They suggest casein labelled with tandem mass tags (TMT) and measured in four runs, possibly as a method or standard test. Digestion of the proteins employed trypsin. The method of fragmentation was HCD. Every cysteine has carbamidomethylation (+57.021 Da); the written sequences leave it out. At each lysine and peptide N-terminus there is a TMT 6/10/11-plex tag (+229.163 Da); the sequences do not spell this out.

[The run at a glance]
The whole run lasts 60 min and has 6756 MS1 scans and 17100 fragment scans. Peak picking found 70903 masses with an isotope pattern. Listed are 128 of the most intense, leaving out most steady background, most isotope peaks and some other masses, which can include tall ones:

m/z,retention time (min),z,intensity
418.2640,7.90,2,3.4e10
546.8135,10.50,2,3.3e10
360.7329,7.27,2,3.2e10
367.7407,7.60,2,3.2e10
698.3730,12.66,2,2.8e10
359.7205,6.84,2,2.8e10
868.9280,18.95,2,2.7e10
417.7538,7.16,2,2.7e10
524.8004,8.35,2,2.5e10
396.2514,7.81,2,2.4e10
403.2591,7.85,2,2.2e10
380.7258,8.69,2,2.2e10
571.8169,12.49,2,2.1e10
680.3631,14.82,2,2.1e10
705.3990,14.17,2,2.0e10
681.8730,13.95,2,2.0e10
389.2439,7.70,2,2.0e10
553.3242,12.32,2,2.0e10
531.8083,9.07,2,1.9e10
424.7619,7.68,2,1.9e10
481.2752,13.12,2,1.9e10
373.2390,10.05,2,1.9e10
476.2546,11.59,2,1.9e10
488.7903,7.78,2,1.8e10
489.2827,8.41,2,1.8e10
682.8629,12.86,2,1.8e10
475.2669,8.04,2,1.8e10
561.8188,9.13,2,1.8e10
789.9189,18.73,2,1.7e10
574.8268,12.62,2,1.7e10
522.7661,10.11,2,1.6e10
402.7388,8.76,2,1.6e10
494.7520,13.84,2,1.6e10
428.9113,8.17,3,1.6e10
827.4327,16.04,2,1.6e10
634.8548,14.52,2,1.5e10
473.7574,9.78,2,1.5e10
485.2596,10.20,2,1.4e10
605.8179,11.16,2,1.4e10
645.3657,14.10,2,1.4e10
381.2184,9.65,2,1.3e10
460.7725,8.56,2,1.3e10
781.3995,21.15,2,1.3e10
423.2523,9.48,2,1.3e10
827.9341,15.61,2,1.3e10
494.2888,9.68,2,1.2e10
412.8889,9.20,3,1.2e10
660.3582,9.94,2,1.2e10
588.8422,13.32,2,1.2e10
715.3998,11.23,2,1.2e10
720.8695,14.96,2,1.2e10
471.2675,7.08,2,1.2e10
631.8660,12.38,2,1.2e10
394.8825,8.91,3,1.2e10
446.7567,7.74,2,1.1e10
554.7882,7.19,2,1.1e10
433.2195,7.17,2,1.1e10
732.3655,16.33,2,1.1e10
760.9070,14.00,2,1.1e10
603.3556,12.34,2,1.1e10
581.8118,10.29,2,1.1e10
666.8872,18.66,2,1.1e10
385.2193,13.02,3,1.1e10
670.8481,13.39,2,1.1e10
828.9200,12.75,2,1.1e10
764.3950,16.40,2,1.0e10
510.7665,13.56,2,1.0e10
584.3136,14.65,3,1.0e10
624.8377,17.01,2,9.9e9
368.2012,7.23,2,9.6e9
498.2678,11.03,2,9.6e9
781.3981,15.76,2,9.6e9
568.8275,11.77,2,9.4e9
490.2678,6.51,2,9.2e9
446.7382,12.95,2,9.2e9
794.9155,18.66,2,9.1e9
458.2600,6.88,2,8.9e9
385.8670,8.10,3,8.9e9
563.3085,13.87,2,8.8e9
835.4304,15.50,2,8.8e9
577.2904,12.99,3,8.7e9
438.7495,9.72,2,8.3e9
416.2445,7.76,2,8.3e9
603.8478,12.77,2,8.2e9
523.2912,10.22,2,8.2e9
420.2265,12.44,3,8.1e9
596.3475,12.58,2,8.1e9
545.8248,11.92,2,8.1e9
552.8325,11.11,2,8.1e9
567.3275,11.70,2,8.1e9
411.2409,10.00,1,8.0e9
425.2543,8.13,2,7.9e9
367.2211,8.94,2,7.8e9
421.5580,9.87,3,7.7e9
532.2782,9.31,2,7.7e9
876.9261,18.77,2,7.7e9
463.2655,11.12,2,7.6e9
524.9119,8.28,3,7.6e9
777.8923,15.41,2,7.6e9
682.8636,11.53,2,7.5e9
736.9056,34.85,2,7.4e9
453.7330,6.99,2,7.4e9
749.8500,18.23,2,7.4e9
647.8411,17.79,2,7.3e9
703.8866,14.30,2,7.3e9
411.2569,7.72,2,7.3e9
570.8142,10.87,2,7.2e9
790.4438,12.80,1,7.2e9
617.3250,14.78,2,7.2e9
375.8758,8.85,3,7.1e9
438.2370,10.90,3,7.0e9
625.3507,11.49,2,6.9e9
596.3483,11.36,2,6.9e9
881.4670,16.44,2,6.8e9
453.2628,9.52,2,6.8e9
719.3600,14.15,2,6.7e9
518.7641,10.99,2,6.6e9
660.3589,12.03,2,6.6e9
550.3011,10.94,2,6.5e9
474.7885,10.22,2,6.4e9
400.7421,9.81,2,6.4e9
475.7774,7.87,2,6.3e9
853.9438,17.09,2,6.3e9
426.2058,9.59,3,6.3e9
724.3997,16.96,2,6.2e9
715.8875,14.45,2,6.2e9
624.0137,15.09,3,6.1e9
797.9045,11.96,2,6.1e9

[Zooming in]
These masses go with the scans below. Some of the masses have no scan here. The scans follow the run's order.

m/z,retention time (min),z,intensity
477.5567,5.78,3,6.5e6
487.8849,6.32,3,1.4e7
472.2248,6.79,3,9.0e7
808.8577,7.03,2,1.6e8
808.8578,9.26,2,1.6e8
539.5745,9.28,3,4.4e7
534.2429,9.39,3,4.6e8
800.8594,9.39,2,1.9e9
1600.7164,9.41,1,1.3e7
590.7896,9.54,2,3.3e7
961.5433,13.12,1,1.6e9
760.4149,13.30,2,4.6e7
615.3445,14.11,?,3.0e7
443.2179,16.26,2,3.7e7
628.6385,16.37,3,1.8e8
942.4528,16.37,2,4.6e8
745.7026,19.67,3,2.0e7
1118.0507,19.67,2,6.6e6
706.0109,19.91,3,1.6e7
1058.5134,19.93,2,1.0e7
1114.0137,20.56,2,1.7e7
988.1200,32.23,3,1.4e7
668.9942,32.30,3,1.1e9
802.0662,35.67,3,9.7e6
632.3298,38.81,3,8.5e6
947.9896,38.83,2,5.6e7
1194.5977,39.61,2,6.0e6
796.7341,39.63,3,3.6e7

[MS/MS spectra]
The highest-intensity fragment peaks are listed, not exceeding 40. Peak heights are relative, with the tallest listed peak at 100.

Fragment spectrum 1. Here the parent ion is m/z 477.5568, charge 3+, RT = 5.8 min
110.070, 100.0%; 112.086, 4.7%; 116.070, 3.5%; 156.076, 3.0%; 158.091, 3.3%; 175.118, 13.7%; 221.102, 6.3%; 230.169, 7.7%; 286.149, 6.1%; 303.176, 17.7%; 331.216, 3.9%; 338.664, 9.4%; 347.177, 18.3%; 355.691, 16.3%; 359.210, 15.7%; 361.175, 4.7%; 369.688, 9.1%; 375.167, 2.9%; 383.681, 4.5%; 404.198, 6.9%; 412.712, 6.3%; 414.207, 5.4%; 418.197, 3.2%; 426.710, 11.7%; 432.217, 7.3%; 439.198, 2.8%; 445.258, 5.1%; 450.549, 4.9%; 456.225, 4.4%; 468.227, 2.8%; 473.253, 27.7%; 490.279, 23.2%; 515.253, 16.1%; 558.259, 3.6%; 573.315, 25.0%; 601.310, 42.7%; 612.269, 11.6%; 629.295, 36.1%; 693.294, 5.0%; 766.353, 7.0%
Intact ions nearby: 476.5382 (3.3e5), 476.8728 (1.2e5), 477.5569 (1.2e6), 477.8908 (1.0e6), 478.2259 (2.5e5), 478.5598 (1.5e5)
Putative IDs:
- ENQHNM[Oxidation]EQR - very strong
Fragment ions: 175.12 y1, 303.18 y2, 432.22 y3, 693.29 y5, 359.21 b1, 473.25 b2, 601.31 b3, 369.69 b4²⁺, 426.71 b5²⁺, 158.09 y1-NH3, 286.15 y2-NH3, 414.21 y3-H2O, 515.25 y4-CH4SO, 629.30 y5-CH4SO, 766.35 y6-CH4SO, 456.23 b2-NH3, 361.18 b4-NH3²⁺, 418.20 b5-NH3²⁺, 331.22 a1, 445.26 a2, 573.32 a3, 110.07 imm(H), 112.09 imm(R-NH3), 230.17 whole tag

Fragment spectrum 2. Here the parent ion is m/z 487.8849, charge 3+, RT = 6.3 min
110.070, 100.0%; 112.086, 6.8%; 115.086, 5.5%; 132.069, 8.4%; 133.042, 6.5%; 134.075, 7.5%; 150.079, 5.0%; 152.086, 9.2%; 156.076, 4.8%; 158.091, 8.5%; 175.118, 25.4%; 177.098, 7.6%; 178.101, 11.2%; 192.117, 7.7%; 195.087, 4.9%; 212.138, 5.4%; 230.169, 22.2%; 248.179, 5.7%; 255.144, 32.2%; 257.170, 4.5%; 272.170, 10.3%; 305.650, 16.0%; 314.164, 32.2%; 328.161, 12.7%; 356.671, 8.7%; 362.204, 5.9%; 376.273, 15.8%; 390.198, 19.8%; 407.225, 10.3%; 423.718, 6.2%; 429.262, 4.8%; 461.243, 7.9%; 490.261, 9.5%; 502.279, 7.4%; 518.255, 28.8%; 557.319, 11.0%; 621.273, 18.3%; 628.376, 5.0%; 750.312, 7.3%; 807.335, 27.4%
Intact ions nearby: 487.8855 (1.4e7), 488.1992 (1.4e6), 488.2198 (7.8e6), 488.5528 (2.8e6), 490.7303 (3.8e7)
Putative IDs:
- CQHGECANTR - very strong
Fragment ions: 175.12 y1, 461.24 y4, 621.27 y5, 750.31 y6, 807.34 y7, 390.20 b1, 518.26 b2, 328.16 b3²⁺, 356.67 b4²⁺, 158.09 y1-NH3, 362.20 a1, 490.26 a2, 195.09 HG internal, 110.07 imm(H), 112.09 imm(R-NH3), 133.04 imm(C(cam)), 230.17 whole tag

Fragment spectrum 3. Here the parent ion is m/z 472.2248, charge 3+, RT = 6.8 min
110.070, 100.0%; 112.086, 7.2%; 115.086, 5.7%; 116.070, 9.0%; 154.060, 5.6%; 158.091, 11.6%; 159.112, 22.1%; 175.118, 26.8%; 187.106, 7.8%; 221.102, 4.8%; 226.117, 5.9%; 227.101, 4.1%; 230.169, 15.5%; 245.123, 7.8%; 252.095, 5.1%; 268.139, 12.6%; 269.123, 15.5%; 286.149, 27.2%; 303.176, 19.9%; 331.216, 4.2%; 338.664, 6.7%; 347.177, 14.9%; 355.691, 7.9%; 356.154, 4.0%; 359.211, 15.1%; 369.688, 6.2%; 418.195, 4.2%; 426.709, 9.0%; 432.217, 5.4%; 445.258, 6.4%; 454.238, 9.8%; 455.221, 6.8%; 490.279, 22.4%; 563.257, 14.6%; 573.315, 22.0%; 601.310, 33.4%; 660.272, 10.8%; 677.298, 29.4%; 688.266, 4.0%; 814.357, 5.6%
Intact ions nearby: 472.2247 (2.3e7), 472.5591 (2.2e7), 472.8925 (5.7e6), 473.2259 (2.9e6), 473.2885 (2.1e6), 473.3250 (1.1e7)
Compared with scan 1, the neutral mass is about 16.00 Da lighter. The peaks in common include that scan's b1, b3, b4²⁺, b5²⁺, y1, y2 and y3. Moved by the same mass: scan 1's y5 to 677.30.
Putative IDs:
- ENQHNMEQR - very strong
Fragment ions: 175.12 y1, 303.18 y2, 432.22 y3, 563.26 y4, 677.30 y5, 814.36 y6, 359.21 b1, 601.31 b3, 369.69 b4²⁺, 426.71 b5²⁺, 158.09 y1-NH3, 286.15 y2-NH3, 660.27 y5-NH3, 418.20 b5-NH3²⁺, 331.22 a1, 445.26 a2, 573.32 a3, 110.07 imm(H), 112.09 imm(R-NH3), 230.17 whole tag

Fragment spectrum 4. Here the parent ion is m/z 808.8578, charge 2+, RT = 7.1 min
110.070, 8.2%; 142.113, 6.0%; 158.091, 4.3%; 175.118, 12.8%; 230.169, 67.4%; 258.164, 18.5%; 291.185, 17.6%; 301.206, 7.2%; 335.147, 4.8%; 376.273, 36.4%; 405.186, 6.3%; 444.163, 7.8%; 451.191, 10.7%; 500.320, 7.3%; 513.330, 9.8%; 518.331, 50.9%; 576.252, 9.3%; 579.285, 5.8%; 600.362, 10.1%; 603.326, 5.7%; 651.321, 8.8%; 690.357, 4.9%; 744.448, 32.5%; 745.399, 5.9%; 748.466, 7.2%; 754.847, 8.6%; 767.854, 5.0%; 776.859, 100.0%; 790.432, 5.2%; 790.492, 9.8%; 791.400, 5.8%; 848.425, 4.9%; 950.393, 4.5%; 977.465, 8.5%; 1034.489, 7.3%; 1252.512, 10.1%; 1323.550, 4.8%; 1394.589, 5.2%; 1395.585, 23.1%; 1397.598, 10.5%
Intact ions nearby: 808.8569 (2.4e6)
Putative IDs:
- ASSQSSAEGM[Oxidation]TCR - strong
Fragment ions: 175.12 y1, 335.15 y2, 301.21 b1, 603.33 b4, 690.36 b5, 848.43 b7, 977.47 b8, 1034.49 b9, 158.09 y1-NH3, 576.25 y5-CH4SO, 950.39 y9-CH4SO, 1252.51 y12-CH4SO, 776.86 p-CH4SO²⁺, 230.17 whole tag

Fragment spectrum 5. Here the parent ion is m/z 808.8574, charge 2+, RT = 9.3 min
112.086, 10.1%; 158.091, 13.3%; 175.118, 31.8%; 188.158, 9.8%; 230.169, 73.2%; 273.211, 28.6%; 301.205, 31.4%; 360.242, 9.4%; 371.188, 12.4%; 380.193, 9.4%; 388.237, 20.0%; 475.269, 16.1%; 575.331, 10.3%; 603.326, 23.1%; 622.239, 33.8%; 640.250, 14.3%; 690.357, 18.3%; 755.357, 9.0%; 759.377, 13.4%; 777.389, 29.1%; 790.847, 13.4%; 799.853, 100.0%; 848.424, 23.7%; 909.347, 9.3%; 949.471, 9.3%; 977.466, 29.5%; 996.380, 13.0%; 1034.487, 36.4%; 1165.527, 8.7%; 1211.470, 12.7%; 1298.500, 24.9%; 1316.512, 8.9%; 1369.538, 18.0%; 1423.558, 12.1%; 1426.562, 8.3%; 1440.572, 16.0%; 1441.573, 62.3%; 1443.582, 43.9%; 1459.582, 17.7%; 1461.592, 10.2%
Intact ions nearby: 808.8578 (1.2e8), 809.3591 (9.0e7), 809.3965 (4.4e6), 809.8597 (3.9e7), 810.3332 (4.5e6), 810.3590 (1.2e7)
Same precursor as scan 4, but 2 min later. The peaks in common include that scan's b1, b4, b5, b7, b8, b9 and y1.
Putative IDs:
- ASSQSSAEGM[Oxidation]TCR - very strong
Fragment ions: 175.12 y1, 640.25 y5, 1316.51 y12, 301.21 b1, 388.24 b2, 475.27 b3, 603.33 b4, 690.36 b5, 777.39 b6, 848.42 b7, 977.47 b8, 1034.49 b9, 158.09 y1-NH3, 622.24 y5-H2O, 909.35 y8-H2O, 996.38 y9-H2O, 1211.47 y11-H2O, 1298.50 y12-H2O, 759.38 b6-H2O, 273.21 a1, 360.24 a2, 575.33 a4, 949.47 a8, 799.85 p-H2O²⁺, 112.09 imm(R-NH3), 230.17 whole tag

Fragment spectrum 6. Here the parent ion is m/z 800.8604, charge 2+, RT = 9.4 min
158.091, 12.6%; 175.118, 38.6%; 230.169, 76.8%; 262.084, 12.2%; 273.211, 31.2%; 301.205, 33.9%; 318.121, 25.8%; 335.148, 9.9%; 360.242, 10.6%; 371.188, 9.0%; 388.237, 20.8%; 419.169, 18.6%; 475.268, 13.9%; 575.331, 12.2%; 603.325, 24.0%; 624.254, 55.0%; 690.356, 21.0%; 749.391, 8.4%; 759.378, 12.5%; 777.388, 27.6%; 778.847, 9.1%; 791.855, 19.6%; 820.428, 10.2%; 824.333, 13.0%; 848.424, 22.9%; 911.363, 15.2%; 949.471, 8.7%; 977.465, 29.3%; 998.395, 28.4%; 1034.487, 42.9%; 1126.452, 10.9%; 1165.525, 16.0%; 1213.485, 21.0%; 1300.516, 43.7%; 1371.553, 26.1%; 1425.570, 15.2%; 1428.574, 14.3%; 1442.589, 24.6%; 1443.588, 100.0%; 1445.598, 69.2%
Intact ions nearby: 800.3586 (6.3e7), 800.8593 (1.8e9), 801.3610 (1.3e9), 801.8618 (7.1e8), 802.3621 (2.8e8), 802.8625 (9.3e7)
Against scan 5, this peptide measures about 15.99 Da lighter. Recurring here: that scan's b3, b4, b5, b6, b7, b8, b9 and y1. Moved by the same mass: scan 5's y5 to 624.25, y12 to 1300.52.
Putative IDs:
- ASSQSSAEGMTCR - very strong
Fragment ions: 175.12 y1, 335.15 y2, 624.25 y5, 824.33 y7, 911.36 y8, 998.40 y9, 1126.45 y10, 1213.49 y11, 1300.52 y12, 301.21 b1, 388.24 b2, 475.27 b3, 603.33 b4, 690.36 b5, 777.39 b6, 848.42 b7, 977.47 b8, 1034.49 b9, 1165.53 b10, 158.09 y1-NH3, 318.12 y2-NH3, 419.17 y3-NH3, 759.38 b6-H2O, 273.21 a1, 360.24 a2, 575.33 a4, 749.39 a6, 820.43 a7, 949.47 a8, 791.86 p-H2O²⁺, 262.08 TC internal, 230.17 whole tag

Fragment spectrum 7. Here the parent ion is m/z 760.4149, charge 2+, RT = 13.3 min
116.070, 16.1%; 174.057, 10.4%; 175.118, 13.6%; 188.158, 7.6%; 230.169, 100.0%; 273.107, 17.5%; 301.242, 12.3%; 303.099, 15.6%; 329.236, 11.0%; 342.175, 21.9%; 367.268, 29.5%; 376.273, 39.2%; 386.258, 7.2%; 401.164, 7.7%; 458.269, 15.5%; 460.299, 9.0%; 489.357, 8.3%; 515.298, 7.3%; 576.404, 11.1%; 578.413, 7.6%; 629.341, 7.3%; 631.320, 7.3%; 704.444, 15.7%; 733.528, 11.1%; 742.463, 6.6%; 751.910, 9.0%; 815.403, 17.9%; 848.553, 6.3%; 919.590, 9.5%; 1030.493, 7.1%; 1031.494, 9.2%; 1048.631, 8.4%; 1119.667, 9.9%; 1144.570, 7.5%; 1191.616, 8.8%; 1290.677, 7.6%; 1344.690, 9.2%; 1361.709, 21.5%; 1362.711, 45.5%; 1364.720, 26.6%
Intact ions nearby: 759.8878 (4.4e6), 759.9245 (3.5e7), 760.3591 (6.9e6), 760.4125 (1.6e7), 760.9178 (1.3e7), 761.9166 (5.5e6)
Putative IDs:
- VGENADSQ[Deamidated]IK - moderate
- VGENADSQIK via the M+1 peak - very weak
Fragment ions (first sequence): 376.27 y1, 489.36 y2, 329.24 b1, 386.26 b2, 515.30 b3, 629.34 b4, 815.40 b6, 1144.57 b9, 301.24 a1, 751.91 p-NH3²⁺, 230.17 whole tag

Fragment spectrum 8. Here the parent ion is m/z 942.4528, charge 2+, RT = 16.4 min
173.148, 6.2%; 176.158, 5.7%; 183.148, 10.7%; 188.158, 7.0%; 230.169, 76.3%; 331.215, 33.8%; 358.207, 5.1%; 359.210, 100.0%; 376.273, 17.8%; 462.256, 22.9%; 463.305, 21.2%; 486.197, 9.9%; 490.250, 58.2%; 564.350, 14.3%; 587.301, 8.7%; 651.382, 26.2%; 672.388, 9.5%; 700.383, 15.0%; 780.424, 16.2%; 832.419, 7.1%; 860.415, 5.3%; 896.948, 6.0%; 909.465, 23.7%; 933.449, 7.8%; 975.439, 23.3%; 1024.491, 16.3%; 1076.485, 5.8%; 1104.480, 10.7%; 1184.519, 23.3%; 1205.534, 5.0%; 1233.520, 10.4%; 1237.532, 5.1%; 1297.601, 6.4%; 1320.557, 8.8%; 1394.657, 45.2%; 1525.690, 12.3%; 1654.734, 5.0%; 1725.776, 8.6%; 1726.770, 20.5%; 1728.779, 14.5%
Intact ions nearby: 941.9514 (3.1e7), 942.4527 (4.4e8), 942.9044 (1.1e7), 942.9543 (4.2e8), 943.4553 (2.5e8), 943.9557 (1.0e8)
Putative IDs:
- EMPLCDEESTSK - very strong
Fragment ions: 376.27 y1, 463.31 y2, 564.35 y3, 651.38 y4, 780.42 y5, 909.47 y6, 1024.49 y7, 1184.52 y8, 1297.60 y9, 1394.66 y10, 1525.69 y11, 359.21 b1, 490.25 b2, 587.30 b3, 700.38 b4, 860.42 b5, 975.44 b6, 1104.48 b7, 1233.52 b8, 1320.56 b9, 331.22 a1, 462.26 a2, 672.39 a4, 832.42 a5, 1076.49 a7, 1205.53 a8, 933.45 p-H2O²⁺, 486.20 PLCD internal, 230.17 whole tag

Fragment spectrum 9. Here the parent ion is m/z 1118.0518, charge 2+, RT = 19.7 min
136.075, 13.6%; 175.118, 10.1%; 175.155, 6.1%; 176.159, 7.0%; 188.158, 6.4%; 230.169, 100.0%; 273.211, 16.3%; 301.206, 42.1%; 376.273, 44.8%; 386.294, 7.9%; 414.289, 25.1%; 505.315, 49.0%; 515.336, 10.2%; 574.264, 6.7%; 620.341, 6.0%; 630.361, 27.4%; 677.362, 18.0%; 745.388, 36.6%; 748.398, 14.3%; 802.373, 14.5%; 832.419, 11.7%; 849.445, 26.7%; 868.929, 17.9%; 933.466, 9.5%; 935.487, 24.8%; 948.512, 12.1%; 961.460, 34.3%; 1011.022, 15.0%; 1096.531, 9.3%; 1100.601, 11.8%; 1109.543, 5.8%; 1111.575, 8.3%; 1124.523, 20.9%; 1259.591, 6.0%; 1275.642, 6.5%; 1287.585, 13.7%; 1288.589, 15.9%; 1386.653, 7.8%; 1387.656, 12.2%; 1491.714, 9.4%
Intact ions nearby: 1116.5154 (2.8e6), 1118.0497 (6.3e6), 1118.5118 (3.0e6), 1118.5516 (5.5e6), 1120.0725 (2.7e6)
Putative IDs:
- ALTDDSEYYVTAGDEK - very strong
Fragment ions: 376.27 y1, 505.32 y2, 620.34 y3, 677.36 y4, 748.40 y5, 849.45 y6, 948.51 y7, 1111.58 y8, 301.21 b1, 414.29 b2, 515.34 b3, 630.36 b4, 745.39 b5, 832.42 b6, 961.46 b7, 1124.52 b8, 1287.59 b9, 1386.65 b10, 273.21 a1, 386.29 a2, 933.47 a7, 1096.53 a8, 1259.59 a9, 1109.54 p-NH3²⁺, 136.08 imm(Y), 230.17 whole tag, 1288.59 b9 isotope, 1387.66 b10 isotope

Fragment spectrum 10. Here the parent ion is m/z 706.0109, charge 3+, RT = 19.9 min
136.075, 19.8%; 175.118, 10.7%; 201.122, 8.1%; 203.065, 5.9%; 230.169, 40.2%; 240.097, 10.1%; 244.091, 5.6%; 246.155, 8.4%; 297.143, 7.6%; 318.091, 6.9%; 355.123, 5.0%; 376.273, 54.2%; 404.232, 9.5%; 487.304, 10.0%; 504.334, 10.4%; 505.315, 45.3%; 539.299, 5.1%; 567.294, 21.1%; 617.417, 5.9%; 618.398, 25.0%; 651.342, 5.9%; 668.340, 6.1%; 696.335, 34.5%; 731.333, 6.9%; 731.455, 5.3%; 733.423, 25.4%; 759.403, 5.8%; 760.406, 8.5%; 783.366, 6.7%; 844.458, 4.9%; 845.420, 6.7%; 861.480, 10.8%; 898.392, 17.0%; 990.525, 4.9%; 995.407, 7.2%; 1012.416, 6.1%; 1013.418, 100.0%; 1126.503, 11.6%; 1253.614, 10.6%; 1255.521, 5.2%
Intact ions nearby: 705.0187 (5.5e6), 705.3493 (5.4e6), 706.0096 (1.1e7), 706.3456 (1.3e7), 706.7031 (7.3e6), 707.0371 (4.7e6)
Putative IDs:
- SSYESDDLEQDLEK - very strong
Fragment ions: 376.27 y1, 505.32 y2, 618.40 y3, 733.42 y4, 861.48 y5, 990.53 y6, 404.23 b2, 567.29 b3, 696.34 b4, 783.37 b5, 898.39 b6, 1013.42 b7, 1126.50 b8, 487.30 y2-H2O, 844.46 y5-NH3, 995.41 b7-H2O, 539.30 a3, 668.34 a4, 203.07 SD internal, 244.09 QD internal, 318.09 SDD internal, 136.08 imm(Y), 230.17 whole tag

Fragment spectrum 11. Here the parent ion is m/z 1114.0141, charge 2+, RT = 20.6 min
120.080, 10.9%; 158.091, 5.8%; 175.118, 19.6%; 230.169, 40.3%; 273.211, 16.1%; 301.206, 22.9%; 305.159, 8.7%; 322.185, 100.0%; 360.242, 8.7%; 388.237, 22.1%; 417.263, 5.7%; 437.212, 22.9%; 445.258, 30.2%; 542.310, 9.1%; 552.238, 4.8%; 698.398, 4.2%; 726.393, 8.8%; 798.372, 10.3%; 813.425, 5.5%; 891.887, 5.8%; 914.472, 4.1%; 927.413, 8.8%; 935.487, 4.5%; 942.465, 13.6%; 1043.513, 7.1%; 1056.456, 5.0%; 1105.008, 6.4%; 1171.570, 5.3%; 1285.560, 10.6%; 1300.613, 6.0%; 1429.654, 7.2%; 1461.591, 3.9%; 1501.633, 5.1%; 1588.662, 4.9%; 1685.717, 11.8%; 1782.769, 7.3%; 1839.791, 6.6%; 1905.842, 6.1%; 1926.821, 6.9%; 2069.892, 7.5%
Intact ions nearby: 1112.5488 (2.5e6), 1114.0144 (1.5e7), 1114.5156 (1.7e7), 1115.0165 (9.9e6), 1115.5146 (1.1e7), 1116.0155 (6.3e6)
Putative IDs:
- ASGPPSSETQEEFVDDFR - very strong
Fragment ions: 175.12 y1, 322.19 y2, 437.21 y3, 552.24 y4, 798.37 y6, 927.41 y7, 1056.46 y8, 1285.56 y10, 1501.63 y12, 1588.66 y13, 1685.72 y14, 1782.77 y15, 891.89 y15²⁺, 1839.79 y16, 1926.82 y17, 301.21 b1, 388.24 b2, 445.26 b3, 542.31 b4, 726.39 b6, 813.43 b7, 942.47 b8, 1043.51 b9, 1171.57 b10, 1300.61 b11, 1429.65 b12, 1905.84 b16, 158.09 y1-NH3, 305.16 y2-NH3, 273.21 a1, 360.24 a2, 417.26 a3, 698.40 a6, 914.47 a8, 1105.01 p-H2O²⁺, 120.08 imm(F), 230.17 whole tag

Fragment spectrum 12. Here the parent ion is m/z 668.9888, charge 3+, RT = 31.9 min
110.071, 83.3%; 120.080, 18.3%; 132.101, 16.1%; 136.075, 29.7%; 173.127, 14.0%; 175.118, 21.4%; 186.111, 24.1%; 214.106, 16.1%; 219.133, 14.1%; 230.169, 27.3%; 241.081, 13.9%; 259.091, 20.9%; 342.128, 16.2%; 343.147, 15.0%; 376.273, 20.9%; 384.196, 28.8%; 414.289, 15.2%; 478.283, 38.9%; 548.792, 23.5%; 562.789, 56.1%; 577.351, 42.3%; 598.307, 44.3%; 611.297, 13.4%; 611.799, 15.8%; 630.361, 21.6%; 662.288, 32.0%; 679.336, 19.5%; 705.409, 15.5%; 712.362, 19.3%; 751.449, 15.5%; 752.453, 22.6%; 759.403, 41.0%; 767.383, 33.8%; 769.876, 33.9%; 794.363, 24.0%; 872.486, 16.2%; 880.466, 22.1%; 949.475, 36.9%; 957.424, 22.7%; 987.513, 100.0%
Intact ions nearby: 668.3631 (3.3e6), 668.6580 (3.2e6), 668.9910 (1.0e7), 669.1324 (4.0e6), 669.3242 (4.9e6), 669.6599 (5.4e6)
Putative IDs:
- TFVQEDVYDEFVER - very strong
Fragment ions: 175.12 y1, 679.34 y5, 794.36 y6, 957.42 y7, 478.28 b2, 577.35 b3, 705.41 b4, 949.48 b6, 120.08 imm(F), 136.08 imm(Y), 230.17 whole tag

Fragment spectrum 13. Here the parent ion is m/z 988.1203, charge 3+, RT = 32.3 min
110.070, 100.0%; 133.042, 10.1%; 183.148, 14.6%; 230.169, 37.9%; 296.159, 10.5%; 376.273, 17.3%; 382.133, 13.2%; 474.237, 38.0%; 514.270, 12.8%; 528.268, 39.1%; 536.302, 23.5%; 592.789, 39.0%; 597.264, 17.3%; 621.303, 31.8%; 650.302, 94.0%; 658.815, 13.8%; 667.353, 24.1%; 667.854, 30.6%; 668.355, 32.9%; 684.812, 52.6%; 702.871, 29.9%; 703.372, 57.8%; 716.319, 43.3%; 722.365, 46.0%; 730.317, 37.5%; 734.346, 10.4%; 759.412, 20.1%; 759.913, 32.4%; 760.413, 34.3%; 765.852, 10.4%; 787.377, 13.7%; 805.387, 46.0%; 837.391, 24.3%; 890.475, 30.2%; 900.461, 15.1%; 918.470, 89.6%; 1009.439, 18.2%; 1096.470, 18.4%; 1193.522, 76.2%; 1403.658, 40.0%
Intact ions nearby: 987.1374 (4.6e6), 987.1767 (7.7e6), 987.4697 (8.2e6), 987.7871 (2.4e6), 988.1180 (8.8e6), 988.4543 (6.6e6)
Putative IDs:
- EDFPSLHEDCVPLPSGDDGECK via the M+1 peak - very strong
Fragment ions: 376.27 y1, 536.30 y2, 722.37 y4, 837.39 y5, 1009.44 y7, 1096.47 y8, 1193.52 y9, 597.26 y9²⁺, 1403.66 y11, 474.24 b2, 621.30 b3, 805.39 b5, 918.47 b6, 528.27 b7²⁺, 592.79 b8²⁺, 650.30 b9²⁺, 730.32 b10²⁺, 787.38 b5-H2O, 900.46 b6-H2O, 890.48 a6, 382.13 HED internal, 110.07 imm(H), 133.04 imm(C(cam)), 230.17 whole tag

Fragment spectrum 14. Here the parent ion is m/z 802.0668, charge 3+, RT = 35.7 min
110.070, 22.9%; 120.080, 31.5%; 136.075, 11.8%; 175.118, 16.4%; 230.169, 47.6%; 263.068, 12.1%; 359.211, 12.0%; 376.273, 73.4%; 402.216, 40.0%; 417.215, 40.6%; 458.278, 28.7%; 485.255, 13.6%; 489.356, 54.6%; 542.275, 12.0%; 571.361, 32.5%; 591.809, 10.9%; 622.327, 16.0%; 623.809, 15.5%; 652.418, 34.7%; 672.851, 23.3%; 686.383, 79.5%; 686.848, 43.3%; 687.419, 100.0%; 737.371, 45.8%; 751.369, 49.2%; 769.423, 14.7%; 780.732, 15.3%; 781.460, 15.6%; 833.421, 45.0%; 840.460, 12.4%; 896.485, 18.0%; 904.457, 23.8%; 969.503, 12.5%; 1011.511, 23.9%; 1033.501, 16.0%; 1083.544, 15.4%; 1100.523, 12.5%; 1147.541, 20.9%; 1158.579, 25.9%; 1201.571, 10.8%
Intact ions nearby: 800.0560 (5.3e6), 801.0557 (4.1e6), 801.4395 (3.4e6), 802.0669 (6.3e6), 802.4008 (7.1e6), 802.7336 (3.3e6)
Putative IDs:
- EVLDM[Oxidation]AENVFDDEYLK - very strong
Fragment ions: 376.27 y1, 489.36 y2, 652.42 y3, 781.46 y4, 896.49 y5, 1011.51 y6, 1158.58 y7, 359.21 b1, 458.28 b2, 571.36 b3, 686.38 b4, 833.42 b5, 904.46 b6, 1033.50 b7, 1147.54 b8, 769.42 b5-CH4SO, 840.46 b6-CH4SO, 969.50 b7-CH4SO, 1083.54 b8-CH4SO, 780.73 p-CH4SO³⁺, 263.07 DM[Oxidation] internal, 120.08 imm(F), 136.08 imm(Y), 230.17 whole tag

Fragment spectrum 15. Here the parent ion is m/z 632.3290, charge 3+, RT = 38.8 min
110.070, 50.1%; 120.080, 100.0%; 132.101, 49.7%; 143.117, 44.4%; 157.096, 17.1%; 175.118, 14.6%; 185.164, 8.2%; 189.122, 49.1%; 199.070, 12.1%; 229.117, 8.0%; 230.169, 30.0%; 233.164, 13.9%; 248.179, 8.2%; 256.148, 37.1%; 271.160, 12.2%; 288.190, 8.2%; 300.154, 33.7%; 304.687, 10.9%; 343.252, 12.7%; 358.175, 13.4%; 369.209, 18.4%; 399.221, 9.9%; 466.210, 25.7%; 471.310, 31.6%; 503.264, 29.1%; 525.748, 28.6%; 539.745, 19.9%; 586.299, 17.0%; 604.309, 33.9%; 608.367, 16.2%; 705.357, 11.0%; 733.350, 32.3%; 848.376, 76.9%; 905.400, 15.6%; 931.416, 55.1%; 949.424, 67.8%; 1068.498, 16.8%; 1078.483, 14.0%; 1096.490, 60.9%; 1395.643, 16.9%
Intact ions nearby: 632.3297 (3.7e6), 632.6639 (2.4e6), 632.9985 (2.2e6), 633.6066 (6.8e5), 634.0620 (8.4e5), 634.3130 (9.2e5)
Putative IDs:
- SGETEDTFIADLVVGL - very strong
Fragment ions: 132.10 y1, 189.12 y2, 288.19 y3, 503.26 b3, 604.31 b4, 733.35 b5, 848.38 b6, 949.42 b7, 1096.49 b8, 1395.64 b11, 586.30 b4-H2O, 931.42 b7-H2O, 1078.48 b8-H2O, 705.36 a5, 1068.50 a8, 157.10 VG internal, 229.12 DL internal, 300.15 IAD internal, 399.22 ADLV internal, 120.08 imm(F), 230.17 whole tag

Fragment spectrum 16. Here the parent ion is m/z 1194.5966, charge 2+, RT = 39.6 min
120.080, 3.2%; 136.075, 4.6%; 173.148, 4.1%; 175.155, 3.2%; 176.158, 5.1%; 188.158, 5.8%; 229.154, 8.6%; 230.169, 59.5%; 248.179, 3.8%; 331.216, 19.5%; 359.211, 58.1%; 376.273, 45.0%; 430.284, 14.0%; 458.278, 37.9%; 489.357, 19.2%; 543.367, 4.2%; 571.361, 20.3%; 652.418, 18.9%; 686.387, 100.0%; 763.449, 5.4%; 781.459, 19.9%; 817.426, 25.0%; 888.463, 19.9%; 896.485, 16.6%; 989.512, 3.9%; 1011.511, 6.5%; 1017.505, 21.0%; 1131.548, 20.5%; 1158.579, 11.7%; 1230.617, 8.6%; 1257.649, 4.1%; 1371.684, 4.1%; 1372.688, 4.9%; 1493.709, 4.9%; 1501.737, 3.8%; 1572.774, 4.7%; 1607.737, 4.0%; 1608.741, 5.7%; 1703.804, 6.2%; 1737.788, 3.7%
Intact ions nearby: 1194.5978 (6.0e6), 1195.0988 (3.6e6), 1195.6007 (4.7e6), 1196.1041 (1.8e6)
Relative to scan 14, this peptide measures about 16.00 Da lighter. Recurring here: scan 14's b4, y1, y2, y3, y4, y5, y6 and y7. Moved by the same mass: scan 14's b5 to 817.43, b6 to 888.46, b7 to 1017.51, b8 to 1131.55.
Putative IDs:
- EVLDMAENVFDDEYLK - very strong
Fragment ions: 376.27 y1, 489.36 y2, 652.42 y3, 781.46 y4, 896.49 y5, 1011.51 y6, 1158.58 y7, 1257.65 y8, 1371.68 y9, 359.21 b1, 458.28 b2, 571.36 b3, 686.39 b4, 817.43 b5, 888.46 b6, 1017.51 b7, 1131.55 b8, 1230.62 b9, 1607.74 b12, 763.45 y4-H2O, 331.22 a1, 430.28 a2, 543.37 a3, 989.51 a7, 120.08 imm(F), 136.08 imm(Y), 230.17 whole tag, 1372.69 y9 isotope, 1608.74 b12 isotope

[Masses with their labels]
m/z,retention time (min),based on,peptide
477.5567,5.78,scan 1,ENQHNM[Oxidation]EQR
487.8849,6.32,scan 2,CQHGECANTR
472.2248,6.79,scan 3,ENQHNMEQR
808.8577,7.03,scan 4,ASSQSSAEGM[Oxidation]TCR
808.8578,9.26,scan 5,ASSQSSAEGM[Oxidation]TCR
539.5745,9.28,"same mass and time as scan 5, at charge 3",ASSQSSAEGM[Oxidation]TCR
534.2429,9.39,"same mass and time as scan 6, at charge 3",ASSQSSAEGMTCR
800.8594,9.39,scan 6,ASSQSSAEGMTCR
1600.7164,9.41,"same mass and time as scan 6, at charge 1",ASSQSSAEGMTCR
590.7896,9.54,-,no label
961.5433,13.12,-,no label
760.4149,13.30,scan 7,VGENADSQ[Deamidated]IK (modification uncertain)
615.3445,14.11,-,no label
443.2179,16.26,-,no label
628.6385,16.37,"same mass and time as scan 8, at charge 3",EMPLCDEESTSK
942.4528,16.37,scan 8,EMPLCDEESTSK
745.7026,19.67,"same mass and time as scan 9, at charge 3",ALTDDSEYYVTAGDEK
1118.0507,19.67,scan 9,ALTDDSEYYVTAGDEK
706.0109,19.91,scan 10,SSYESDDLEQDLEK
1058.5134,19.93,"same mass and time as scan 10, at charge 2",SSYESDDLEQDLEK
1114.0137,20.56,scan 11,ASGPPSSETQEEFVDDFR
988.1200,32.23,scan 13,EDFPSLHEDCVPLPSGDDGECK via the M+1 peak
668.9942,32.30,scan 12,TFVQEDVYDEFVER
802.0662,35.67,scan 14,EVLDM[Oxidation]AENVFDDEYLK
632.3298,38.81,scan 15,SGETEDTFIADLVVGL
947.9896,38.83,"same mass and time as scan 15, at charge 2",SGETEDTFIADLVVGL
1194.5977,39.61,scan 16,EVLDMAENVFDDEYLK
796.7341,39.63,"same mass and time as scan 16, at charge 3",EVLDMAENVFDDEYLK